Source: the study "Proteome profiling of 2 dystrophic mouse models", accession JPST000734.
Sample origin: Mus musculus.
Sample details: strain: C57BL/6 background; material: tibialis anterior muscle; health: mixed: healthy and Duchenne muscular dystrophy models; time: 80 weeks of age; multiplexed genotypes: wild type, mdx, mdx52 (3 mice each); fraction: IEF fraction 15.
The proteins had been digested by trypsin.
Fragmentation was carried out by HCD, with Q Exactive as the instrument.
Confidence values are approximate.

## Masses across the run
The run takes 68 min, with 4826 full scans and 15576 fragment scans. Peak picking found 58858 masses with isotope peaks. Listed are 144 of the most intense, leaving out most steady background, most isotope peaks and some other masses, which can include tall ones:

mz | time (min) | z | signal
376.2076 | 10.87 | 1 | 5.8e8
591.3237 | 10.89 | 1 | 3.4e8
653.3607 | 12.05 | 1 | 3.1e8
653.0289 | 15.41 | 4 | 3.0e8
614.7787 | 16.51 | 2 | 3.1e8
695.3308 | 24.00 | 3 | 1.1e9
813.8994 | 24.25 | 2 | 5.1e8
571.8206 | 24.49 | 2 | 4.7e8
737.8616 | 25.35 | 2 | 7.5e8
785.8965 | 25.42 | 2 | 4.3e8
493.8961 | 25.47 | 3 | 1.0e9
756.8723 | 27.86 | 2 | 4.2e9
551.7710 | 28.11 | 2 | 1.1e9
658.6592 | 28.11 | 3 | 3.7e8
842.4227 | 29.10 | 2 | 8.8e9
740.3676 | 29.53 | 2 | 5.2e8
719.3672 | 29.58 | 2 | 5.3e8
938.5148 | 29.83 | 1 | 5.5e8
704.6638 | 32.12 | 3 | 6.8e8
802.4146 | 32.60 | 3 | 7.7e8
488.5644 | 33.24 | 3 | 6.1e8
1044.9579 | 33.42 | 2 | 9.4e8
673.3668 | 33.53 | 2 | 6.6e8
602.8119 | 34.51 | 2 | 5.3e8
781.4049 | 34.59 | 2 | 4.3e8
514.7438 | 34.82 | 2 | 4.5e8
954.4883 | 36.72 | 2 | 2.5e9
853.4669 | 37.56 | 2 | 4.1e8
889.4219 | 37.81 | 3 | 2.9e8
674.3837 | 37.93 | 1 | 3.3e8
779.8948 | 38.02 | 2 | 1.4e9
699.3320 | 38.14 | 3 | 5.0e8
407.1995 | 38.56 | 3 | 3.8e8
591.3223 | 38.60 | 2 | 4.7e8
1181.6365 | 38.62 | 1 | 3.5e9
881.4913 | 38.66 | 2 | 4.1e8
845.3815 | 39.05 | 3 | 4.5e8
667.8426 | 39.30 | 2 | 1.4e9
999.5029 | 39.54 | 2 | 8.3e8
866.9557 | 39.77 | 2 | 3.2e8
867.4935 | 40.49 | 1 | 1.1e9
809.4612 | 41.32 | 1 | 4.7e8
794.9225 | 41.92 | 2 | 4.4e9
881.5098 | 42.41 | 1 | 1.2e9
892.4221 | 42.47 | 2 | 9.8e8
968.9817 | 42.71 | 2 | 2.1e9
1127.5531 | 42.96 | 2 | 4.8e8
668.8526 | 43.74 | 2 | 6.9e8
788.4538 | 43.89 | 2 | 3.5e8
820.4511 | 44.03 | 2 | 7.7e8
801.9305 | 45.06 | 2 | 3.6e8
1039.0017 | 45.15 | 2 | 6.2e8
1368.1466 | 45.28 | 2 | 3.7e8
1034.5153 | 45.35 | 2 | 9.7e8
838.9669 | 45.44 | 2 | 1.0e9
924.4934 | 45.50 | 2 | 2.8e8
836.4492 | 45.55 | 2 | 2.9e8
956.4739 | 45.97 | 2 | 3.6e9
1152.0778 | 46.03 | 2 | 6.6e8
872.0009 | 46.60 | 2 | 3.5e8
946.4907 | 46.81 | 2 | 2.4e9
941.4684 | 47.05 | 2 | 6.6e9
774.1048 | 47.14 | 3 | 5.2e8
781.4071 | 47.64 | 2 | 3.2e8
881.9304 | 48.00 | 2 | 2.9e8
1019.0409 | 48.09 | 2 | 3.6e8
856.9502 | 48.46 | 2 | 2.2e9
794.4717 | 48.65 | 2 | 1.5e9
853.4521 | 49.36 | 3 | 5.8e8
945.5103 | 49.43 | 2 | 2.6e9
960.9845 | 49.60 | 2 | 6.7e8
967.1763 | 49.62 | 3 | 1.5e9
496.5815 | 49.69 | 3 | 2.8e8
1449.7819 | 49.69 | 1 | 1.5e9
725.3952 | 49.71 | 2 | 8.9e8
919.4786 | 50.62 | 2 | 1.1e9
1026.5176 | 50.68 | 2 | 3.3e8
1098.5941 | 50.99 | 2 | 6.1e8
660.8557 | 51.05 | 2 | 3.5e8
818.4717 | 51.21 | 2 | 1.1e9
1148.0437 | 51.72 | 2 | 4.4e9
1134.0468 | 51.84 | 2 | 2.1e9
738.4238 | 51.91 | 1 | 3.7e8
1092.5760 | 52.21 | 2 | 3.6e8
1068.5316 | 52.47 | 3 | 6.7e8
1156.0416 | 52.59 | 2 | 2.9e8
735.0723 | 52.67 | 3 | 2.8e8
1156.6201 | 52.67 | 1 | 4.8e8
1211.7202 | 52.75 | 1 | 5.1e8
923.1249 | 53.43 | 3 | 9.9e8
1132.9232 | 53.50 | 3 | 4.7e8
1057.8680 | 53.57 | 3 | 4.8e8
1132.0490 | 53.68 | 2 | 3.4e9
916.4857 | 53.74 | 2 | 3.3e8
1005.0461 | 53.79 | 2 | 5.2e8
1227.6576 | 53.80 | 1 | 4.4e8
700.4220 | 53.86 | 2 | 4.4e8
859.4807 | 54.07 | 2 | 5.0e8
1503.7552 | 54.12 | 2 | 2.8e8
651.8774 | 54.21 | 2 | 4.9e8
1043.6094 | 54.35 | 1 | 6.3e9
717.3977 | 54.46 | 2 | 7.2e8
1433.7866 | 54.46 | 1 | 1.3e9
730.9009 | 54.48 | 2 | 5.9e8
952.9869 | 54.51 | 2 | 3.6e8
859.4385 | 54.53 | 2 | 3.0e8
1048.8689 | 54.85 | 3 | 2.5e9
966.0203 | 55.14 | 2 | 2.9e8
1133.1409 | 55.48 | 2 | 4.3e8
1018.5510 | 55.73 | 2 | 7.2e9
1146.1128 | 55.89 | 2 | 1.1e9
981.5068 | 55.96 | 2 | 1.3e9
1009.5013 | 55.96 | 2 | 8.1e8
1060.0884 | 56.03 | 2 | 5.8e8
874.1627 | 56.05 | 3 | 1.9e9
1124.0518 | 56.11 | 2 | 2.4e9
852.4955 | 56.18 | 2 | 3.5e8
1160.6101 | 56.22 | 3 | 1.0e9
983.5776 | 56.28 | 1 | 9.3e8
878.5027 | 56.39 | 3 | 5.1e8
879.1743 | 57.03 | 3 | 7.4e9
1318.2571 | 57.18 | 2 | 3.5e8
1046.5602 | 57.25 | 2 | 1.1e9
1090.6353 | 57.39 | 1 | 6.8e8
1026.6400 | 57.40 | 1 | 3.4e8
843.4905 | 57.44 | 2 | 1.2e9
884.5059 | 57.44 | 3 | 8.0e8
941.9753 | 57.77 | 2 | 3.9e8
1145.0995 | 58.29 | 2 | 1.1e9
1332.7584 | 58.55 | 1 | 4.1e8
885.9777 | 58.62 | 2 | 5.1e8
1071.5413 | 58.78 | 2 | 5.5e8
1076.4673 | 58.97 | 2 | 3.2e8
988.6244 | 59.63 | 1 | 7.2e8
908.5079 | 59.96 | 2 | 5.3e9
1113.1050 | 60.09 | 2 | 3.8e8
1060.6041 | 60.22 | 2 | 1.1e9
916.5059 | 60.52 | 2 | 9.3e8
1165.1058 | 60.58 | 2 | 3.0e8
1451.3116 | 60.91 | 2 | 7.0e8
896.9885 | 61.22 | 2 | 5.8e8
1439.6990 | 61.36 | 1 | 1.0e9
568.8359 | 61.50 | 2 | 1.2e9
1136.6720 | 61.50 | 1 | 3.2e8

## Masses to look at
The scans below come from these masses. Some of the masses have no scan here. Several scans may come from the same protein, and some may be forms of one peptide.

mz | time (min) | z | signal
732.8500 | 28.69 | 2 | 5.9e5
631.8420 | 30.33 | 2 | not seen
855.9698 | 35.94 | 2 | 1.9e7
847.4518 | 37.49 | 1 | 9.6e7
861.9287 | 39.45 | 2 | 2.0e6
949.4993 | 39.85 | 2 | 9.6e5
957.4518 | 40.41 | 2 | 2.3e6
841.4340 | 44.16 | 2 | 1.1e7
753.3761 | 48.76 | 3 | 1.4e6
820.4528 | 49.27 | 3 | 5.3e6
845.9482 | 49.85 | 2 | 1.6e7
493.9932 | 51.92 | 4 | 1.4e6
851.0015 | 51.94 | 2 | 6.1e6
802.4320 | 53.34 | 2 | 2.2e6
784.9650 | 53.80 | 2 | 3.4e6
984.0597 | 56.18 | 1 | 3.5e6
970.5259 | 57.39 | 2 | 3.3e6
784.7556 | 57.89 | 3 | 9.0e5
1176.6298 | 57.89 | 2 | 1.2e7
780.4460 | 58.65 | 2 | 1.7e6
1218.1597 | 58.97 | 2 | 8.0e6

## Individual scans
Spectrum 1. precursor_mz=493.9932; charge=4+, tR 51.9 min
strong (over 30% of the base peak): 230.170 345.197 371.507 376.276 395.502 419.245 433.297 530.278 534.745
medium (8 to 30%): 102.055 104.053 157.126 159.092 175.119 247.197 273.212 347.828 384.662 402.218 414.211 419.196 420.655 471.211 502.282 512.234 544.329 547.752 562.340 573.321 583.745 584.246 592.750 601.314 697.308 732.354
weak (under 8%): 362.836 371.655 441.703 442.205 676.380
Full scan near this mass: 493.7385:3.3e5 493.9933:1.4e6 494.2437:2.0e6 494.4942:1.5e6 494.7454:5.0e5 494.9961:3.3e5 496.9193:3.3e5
Proposed peptides: {"(tmt)-DGQAMLWDLNEGK(tmt) and a calcium ion in place of two protons (+37.947 Da), position not fixed by the fragments": "good"}
Source protein: Small ribosomal subunit protein RACK1 (Rack1, P68040)
Matched peaks:
imm E 102.055
imm M 104.053
imm W 159.092
intact tag 230.170
b1 345.197
y1 376.276
b2 402.218
y2 433.297
a3 502.282
b3 530.278
y3-H2O 544.329
y3 562.340
a4 573.321
b4 601.314
y4 676.380
b5 732.354

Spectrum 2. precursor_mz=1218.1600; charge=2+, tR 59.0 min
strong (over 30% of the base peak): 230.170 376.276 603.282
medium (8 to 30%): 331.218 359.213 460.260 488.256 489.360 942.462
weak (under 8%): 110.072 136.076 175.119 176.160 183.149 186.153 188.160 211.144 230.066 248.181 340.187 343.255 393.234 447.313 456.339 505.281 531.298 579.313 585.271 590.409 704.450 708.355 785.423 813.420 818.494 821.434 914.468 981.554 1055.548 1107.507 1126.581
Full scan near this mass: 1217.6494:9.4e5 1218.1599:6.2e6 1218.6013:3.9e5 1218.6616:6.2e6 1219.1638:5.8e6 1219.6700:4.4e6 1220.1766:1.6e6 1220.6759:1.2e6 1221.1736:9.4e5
Proposed peptides: {"(tmt)-EEDPLELANTLYNNTIK(tmt)": "firm"}
Source protein: Deoxyribonuclease TATDN1 (Tatdn1, Q6P8M1)
Matched peaks:
imm Y 136.076
PL-CO internal 183.149
PL internal 211.144
intact tag 230.170
a1 331.218
PLE internal 340.187
b1 359.213
y1 376.276
a2 460.260
b2 488.256
y2 489.360
b3-H2O 585.271
y3 590.409
b3 603.282
y4 704.450
a5 785.423
b5 813.420
y5 818.494
a6 914.468
b6 942.462
y6 981.554
b7 1055.548
b8 1126.581

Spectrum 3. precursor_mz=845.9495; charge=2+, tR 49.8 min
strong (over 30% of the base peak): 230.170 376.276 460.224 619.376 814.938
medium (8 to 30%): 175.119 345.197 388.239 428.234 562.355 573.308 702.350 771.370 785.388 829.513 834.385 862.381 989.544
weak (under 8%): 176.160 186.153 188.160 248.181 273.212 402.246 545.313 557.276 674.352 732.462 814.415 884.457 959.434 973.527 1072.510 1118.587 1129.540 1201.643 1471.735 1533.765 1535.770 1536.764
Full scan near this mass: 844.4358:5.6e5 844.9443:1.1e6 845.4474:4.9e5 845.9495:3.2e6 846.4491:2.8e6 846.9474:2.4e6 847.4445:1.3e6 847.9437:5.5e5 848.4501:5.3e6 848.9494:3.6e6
Proposed peptides: {"(tmt)-DDIEC(cam)PLGWK(tmt)": "firm"}
Source protein: Dysferlin (Dysf, Q9ESD7)
Matched peaks:
intact tag 230.170
b1 345.197
y1 376.276
b2 460.224
a3 545.313
y2 562.355
b3 573.308
y3 619.376
a4 674.352
b4 702.350
y4 732.462
y5 829.513
a5 834.385
b5 862.381
b6 959.434
y6 989.544
b7 1072.510
y7 1118.587
b8 1129.540

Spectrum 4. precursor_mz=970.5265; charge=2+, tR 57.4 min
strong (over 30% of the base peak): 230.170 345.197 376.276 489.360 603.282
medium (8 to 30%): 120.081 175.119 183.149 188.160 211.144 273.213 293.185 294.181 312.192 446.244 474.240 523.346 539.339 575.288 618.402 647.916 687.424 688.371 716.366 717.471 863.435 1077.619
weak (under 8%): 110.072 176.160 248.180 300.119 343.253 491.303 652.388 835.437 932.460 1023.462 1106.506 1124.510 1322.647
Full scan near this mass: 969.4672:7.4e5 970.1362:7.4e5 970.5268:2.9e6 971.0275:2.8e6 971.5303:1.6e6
Proposed peptides: {"(tmt)-DEELFC(cam)TVVELK(tmt)": "firm"}
Source protein: Serine (or cysteine) peptidase inhibitor, clade A, member 3N (Serpina3n, G3X8T9)
Matched peaks:
imm F 120.081
intact tag 230.170
b1 345.197
y1 376.276
a2 446.244
b2 474.240
y2 489.360
a3 575.288
b3 603.282
y3 618.402
a4 688.371
b4 716.366
y4 717.471
a5 835.437
b5 863.435
b6 1023.462
y7 1077.619
b7-H2O 1106.506
b7 1124.510
b9 1322.647

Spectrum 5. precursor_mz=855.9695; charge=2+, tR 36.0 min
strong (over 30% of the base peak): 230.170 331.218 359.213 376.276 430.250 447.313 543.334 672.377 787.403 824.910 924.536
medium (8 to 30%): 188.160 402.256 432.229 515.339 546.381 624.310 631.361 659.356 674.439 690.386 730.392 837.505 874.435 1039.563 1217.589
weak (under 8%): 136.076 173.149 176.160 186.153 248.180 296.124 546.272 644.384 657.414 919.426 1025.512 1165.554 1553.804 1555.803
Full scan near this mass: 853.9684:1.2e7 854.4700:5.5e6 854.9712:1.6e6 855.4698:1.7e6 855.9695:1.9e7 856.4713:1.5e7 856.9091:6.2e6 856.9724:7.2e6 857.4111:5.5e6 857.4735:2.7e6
Proposed peptides: {"(tmt)-EAIEN(deam)SYQVAK(tmt)": "firm"}
Source protein: Carnitine O-palmitoyltransferase 1, muscle isoform (Cpt1b, Q924X2)
Matched peaks:
imm Y 136.076
intact tag 230.170
a1 331.218
b1 359.213
y1 376.276
a2 402.256
b2 430.250
y2 447.313
a3 515.339
b3 543.334
y3 546.381
a4 644.384
y4-NH3 657.414
b4 672.377
y4 674.439
b5 787.403
y5 837.505
b6 874.435
y6 924.536
y7 1039.563
b8 1165.554

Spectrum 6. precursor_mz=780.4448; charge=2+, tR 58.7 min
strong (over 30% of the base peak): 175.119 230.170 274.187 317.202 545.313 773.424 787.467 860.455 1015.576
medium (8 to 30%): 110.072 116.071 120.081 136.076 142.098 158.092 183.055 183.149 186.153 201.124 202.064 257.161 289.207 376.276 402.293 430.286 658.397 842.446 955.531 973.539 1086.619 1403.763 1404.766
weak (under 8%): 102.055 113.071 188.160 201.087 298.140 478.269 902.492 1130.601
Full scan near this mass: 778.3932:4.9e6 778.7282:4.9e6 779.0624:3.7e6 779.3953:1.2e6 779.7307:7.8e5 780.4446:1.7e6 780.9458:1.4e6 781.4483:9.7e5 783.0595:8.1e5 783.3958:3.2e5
Proposed peptides: {"(tmt)-SLDLDSIIAEVR": "firm"}
Matched peaks:
imm E 102.055
y1-NH3 158.092
y1 175.119
AE internal 201.087
SI internal 201.124
intact tag 230.170
y2-NH3 257.161
y2 274.187
a1 289.207
b1 317.202
a2 402.293
b2 430.286
b3 545.313
b4 658.397
b5 773.424
y7 787.467
b6-H2O 842.446
b6 860.455
y8 902.492
b7-H2O 955.531
b7 973.539
y9 1015.576
b8 1086.619
y10 1130.601

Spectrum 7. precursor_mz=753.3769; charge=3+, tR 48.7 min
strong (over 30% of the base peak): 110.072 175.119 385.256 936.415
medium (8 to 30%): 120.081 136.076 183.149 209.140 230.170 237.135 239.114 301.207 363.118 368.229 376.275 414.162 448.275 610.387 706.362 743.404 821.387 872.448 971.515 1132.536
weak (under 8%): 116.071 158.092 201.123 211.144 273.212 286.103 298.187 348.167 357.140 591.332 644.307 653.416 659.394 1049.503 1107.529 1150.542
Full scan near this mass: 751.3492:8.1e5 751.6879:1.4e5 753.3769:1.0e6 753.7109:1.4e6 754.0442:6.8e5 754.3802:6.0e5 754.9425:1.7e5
Proposed peptides: {"(tmt)-AFE(me)DDDITHVEGSVDPIR": "good"}
Source protein: Obg-like ATPase 1 (Ola1, Q9CZ30)
Matched peaks:
imm H 110.072
imm F 120.081
y1-NH3 158.092
y1 175.119
PI-CO internal 183.149
HV-CO internal 209.140
PI internal 211.144
intact tag 230.170
HV internal 237.135
TH internal 239.114
a1 273.212
b1 301.207
y3-NH3 368.229
y3 385.256
b2 448.275
b3 591.332
b9++ 644.307
b4 706.362
y7 743.404
b5 821.387
y8 872.448
b6 936.415
y9 971.515
b7 1049.503
b8-H2O 1132.536
b8 1150.542

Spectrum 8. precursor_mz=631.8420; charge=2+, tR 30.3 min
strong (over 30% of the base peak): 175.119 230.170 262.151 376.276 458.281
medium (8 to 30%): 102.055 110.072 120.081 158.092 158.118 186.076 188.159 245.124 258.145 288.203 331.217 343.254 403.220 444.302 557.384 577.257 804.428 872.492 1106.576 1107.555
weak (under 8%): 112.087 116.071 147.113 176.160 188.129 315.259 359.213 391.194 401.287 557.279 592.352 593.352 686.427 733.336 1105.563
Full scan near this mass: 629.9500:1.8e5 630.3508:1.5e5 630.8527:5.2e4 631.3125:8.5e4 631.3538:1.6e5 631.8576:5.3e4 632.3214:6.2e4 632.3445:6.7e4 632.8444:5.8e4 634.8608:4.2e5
Proposed peptides: {"(tmt)-TLLEGEESR": "firm"}
Source protein: Keratin, type II cytoskeletal 1 (KRT1, P04264, Homo sapiens) (or a close relative), a common contaminant
Matched peaks:
imm E 102.055
imm R-NH3 112.087
y1-NH3 158.092
y1 175.119
intact tag 230.170
y2-NH3 245.124
y2 262.151
b1 331.217
y3 391.194
b2 444.302
b3 557.384
y5 577.257
b4 686.427
b6 872.492

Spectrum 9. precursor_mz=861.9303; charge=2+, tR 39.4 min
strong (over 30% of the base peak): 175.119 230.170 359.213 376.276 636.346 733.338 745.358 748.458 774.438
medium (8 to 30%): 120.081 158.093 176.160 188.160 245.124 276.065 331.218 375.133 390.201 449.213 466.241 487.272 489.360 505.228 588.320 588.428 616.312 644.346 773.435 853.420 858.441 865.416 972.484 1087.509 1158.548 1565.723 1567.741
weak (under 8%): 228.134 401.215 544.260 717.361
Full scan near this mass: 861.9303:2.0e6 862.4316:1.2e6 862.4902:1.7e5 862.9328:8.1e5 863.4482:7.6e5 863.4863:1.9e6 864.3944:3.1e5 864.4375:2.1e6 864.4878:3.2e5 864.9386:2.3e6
Proposed peptides: {"(tmt)-EQEELNDAVGFSR": "firm"}
Source protein: Poly(A)-specific ribonuclease PARN (Parn, Q8VDG3)
Matched peaks:
imm F 120.081
y1-NH3 158.093
y1 175.119
LN internal 228.134
intact tag 230.170
y2-NH3 245.124
a1 331.218
b1 359.213
y4-NH3 449.213
y4 466.241
b2 487.272
a3 588.320
b3 616.312
y6 636.346
a4 717.361
b4 745.358
prec-NH3++ 853.420
b5 858.441
y8 865.416
b6 972.484
b7 1087.509
b8 1158.548

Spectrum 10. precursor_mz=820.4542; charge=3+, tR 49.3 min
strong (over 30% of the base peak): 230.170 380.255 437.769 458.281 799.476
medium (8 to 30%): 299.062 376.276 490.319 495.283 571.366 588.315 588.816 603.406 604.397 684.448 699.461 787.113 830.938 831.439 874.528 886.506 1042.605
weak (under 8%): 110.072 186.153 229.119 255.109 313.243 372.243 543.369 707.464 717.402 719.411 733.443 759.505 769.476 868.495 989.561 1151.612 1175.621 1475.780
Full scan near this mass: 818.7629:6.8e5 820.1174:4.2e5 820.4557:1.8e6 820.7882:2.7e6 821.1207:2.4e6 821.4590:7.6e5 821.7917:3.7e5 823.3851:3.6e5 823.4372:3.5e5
Proposed peptides: {"(tmt)-K(succ)ILDSVGIEADDDRLNK(tmt)": "good"}
Source protein: Large ribosomal subunit protein P2 (Rplp2, P99027)
Matched peaks:
LD internal 229.119
intact tag 230.170
y1 376.276
y4++ 380.255
y5++ 437.769
b1 458.281
y2 490.319
y6++ 495.283
a2 543.369
b2 571.366
y8++ 588.315
y8++ isotope 588.816
y3 603.406
b3 684.448
y4 759.505
b4 799.476
y13++ 830.938
y13++ isotope 831.439
b5-H2O 868.495
y5 874.528
b5 886.506
y6 989.561
b7 1042.605
y8 1175.621

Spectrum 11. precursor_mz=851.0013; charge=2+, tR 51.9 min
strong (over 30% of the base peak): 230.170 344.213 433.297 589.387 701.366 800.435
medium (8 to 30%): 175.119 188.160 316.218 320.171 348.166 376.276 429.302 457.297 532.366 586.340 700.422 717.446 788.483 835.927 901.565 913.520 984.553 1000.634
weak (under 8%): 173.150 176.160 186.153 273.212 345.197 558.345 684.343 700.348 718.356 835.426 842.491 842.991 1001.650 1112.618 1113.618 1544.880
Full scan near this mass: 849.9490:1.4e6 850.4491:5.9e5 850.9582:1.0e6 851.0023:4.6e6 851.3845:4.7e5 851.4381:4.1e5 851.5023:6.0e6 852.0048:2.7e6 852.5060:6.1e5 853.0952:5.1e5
Proposed peptides: {"(tmt)-NIEDVIAQGVGK(tmt)": "firm"}
Source protein: Large ribosomal subunit protein P2 (Rplp2, P99027)
Matched peaks:
intact tag 230.170
a1 316.218
b1 344.213
y1 376.276
a2 429.302
y2 433.297
b2 457.297
y3 532.366
b3 586.340
y4 589.387
b4-NH3 684.343
y5-NH3 700.422
b4 701.366
y5 717.446
y6 788.483
b5 800.435
prec-NH3++ 842.491
prec-NH3++ isotope 842.991
y7 901.565
b6 913.520
b7 984.553
y8 1000.634
b8 1112.618
b8 isotope 1113.618

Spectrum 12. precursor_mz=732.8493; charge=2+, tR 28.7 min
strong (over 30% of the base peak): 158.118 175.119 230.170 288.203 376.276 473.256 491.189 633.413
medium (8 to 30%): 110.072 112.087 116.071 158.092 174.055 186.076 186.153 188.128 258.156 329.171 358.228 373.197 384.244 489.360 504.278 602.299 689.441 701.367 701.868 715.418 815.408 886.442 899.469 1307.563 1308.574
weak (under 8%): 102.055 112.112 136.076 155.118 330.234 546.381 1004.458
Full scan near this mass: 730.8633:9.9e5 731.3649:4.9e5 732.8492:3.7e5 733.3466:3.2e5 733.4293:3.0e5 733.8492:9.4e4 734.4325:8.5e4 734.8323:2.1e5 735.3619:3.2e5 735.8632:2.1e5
Proposed peptides: {"(tmt)-QDEVNAAW(diox)DR": "good"}
Source protein: Spectrin alpha chain, erythrocytic 1 (Spta1, P08032)
Matched peaks:
imm E 102.055
imm R-NH3 112.087
y1-NH3 158.092
y1 175.119
intact tag 230.170
a1 330.234
b1 358.228
b2 473.256
y3-NH3 491.189
b3 602.299
b4 701.367
b5 815.408
b6 886.442

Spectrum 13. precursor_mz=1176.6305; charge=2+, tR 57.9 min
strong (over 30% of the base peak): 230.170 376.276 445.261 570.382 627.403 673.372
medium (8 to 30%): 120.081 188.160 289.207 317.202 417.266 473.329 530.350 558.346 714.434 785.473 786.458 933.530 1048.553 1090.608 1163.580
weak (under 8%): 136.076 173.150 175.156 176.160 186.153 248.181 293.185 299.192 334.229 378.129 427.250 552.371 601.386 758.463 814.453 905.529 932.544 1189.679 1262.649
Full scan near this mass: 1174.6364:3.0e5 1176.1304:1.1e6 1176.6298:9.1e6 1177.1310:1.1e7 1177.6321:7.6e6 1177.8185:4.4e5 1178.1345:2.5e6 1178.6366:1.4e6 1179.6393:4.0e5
Proposed peptides: {"(tmt)-SQLDLFDDVGTFASGPPK(tmt)": "firm"}
Source protein: ADP-ribosylation factor GTPase-activating protein 2 (Arfgap2, Q99K28)
Matched peaks:
imm F 120.081
intact tag 230.170
a1 289.207
b1 317.202
y1 376.276
FDD internal 378.129
a2 417.266
b2-H2O 427.250
b2 445.261
y2 473.329
a3 530.350
y3-H2O 552.371
b3 558.346
y3 570.382
y4 627.403
b4 673.372
y5 714.434
a5 758.463
y6 785.473
b5 786.458
a6 905.529
y7 932.544
b6 933.530
b7 1048.553
y9 1090.608
b8 1163.580
y10 1189.679
b9 1262.649

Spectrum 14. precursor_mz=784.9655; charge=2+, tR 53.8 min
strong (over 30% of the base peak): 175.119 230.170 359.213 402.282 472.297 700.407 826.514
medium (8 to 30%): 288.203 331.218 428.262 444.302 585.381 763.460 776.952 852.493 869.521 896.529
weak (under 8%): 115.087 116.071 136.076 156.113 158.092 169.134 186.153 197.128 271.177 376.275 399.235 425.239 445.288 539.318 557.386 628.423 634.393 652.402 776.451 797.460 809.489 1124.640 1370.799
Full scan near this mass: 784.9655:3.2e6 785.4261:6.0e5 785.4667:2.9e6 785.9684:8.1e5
Proposed peptides: {"(tmt)-EIIDPVLDRIR with an M+1 precursor": "good"}
Source protein: Tubulin alpha-4A chain (Tuba4a, P68368)
Matched peaks:
y1-NH3 158.092
PV-CO internal 169.134
y1 175.119
PV internal 197.128
intact tag 230.170
y2-NH3 271.177
y2 288.203
a1 331.218
b1 359.213
IDPV internal 425.239
y3 444.302
b2 472.297
a3 557.386
b3 585.381
b4 700.407
b5 797.460
b6 896.529
b8 1124.640

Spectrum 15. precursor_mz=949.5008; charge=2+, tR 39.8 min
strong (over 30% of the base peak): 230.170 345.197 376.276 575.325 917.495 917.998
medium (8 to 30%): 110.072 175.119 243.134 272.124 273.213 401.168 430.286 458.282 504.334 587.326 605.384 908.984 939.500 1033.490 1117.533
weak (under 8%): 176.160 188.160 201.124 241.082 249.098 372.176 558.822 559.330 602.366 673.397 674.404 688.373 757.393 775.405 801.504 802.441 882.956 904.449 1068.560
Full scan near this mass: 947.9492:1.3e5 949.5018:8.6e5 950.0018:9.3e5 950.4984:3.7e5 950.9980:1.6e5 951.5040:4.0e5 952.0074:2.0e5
Proposed peptides: {"(tmt)-DIETSEEM(ox)LTQK(tmt)": "firm"}
Source protein: Inhibitor of nuclear factor kappa-B kinase-interacting protein (Ikbip, Q9DBZ1)
Matched peaks:
intact tag 230.170
b1 345.197
y1 376.276
a2 430.286
b2 458.282
y2 504.334
a3 559.330
b3 587.326
y3 605.384
b4 688.373
b5-H2O 757.393
b5 775.405
y5-CH4SO 801.504
b6 904.449
prec-CH4SO++ 917.495
prec-CH4SO++ isotope 917.998
b7 1033.490

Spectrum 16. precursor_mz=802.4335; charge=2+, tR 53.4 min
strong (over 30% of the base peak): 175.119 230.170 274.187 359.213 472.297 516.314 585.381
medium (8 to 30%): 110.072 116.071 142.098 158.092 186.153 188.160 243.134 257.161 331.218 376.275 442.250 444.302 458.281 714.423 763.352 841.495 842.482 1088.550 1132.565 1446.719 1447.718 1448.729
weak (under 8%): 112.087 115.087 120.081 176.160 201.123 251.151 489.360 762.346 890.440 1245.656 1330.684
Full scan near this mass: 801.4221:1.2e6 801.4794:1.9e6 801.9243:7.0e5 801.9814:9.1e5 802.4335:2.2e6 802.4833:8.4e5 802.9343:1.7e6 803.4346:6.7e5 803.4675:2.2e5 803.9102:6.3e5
Proposed peptides: {"(tmt)-ELLEQMDLEVR": "firm"}
Source protein: Vesicle transport through interaction with t-SNAREs homolog 1A (Vti1a, O89116)
Matched peaks:
imm R-NH3 112.087
y1-NH3 158.092
y1 175.119
intact tag 230.170
LE internal 243.134
y2-NH3 257.161
y2 274.187
a1 331.218
b1 359.213
a2 444.302
b2 472.297
y4 516.314
b3 585.381
b4 714.423
b5 842.482
y7 890.440
b7 1088.550
y9 1132.565
y10 1245.656
b9 1330.684

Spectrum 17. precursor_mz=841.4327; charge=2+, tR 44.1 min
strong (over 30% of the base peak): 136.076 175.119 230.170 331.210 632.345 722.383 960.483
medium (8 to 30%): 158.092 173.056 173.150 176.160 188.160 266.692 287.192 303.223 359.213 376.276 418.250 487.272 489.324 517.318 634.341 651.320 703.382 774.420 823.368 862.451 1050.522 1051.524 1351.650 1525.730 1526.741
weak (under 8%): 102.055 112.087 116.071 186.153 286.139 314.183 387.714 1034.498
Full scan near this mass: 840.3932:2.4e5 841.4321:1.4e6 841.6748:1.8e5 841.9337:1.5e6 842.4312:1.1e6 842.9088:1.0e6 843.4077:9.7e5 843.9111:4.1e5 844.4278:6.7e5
Proposed peptides: {"(tmt)-TSVDAAADYVEGVR": "firm"}
Source protein: Dihydroorotate dehydrogenase (quinone), mitochondrial (Dhodh, O35435)
Matched peaks:
imm E 102.055
imm R-NH3 112.087
imm Y 136.076
y1-NH3 158.092
y1 175.119
intact tag 230.170
VDA internal 286.139
a1 303.223
y3-NH3 314.183
y3 331.210
b2 418.250
a3 489.324
b3 517.318
b4 632.345
b5 703.382
y6 722.383
b6 774.420
b8 960.483
y10 1050.522
y10 isotope 1051.524
b11 1351.650

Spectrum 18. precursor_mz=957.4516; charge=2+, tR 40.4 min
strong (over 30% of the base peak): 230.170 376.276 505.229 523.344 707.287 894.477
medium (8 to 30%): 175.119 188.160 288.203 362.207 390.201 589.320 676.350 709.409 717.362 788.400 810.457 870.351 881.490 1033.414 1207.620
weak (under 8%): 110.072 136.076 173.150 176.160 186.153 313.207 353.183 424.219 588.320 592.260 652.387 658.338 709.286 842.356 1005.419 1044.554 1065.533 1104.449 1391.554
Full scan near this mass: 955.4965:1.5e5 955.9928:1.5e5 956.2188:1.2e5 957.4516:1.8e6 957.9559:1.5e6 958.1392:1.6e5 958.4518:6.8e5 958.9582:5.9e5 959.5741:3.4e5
Proposed peptides: {"(tmt)-C(cam)DSDYYATGEFK(tmt)": "firm"}
Source protein: Rieske domain-containing protein (Rfesd, Q8K2P6)
Matched peaks:
imm Y 136.076
intact tag 230.170
a1 362.207
y1 376.276
b1 390.201
b2 505.229
y2 523.344
b3 592.260
y3 652.387
b4 707.287
y4 709.409
y5 810.457
a5 842.356
b5 870.351
y6 881.490
a6 1005.419
b6 1033.414
y7 1044.554
b7 1104.449
y8 1207.620
b10 1391.554

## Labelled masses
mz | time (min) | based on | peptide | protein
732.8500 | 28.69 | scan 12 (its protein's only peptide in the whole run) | (tmt)-QDEVNAAW(diox)DR | Spta1 (rests on one peptide)
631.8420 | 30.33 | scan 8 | (tmt)-TLLEGEESR | KRT1 of Homo sapiens (or a close relative), a contaminant
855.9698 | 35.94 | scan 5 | (tmt)-EAIEN(deam)SYQVAK(tmt) | Cpt1b
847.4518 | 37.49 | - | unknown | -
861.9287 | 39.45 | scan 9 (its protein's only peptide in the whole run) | (tmt)-EQEELNDAVGFSR | Parn (rests on one peptide)
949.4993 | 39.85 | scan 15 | (tmt)-DIETSEEM(ox)LTQK(tmt) | Ikbip
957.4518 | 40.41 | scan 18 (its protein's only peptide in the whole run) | (tmt)-C(cam)DSDYYATGEFK(tmt) | Rfesd (rests on one peptide)
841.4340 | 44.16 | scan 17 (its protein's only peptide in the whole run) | (tmt)-TSVDAAADYVEGVR | Dhodh (rests on one peptide)
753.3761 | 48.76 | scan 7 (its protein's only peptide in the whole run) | (tmt)-AFE(me)DDDITHVEGSVDPIR | Ola1 (rests on one peptide)
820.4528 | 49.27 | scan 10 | (tmt)-K(succ)ILDSVGIEADDDRLNK(tmt) | Rplp2
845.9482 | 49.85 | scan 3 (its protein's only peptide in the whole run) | (tmt)-DDIEC(cam)PLGWK(tmt) | Dysf (rests on one peptide)
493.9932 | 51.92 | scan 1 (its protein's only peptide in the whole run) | (tmt)-DGQAMLWDLNEGK(tmt), carrying a calcium ion in place of two protons (+37.947 Da) at an undetermined site | Rack1 (rests on one peptide)
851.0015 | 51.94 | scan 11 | (tmt)-NIEDVIAQGVGK(tmt) | Rplp2
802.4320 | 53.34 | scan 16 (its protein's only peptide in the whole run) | (tmt)-ELLEQMDLEVR | Vti1a (rests on one peptide)
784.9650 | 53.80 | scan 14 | (tmt)-EIIDPVLDRIR with an M+1 precursor | Tuba4a
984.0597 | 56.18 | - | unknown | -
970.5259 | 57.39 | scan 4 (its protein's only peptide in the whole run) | (tmt)-DEELFC(cam)TVVELK(tmt) | Serpina3n (rests on one peptide)
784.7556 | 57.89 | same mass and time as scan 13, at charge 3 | (tmt)-SQLDLFDDVGTFASGPPK(tmt) | Arfgap2
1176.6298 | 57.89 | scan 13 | (tmt)-SQLDLFDDVGTFASGPPK(tmt) | Arfgap2
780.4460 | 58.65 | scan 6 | (tmt)-SLDLDSIIAEVR | -
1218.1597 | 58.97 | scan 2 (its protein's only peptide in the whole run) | (tmt)-EEDPLELANTLYNNTIK(tmt) | Tatdn1 (rests on one peptide)

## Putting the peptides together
- Scans 10 and 11: 2 peptides of Large ribosomal subunit protein P2 (Rplp2, P99027). These scans cover residues 25-41 and 50-61 of its 115 residues.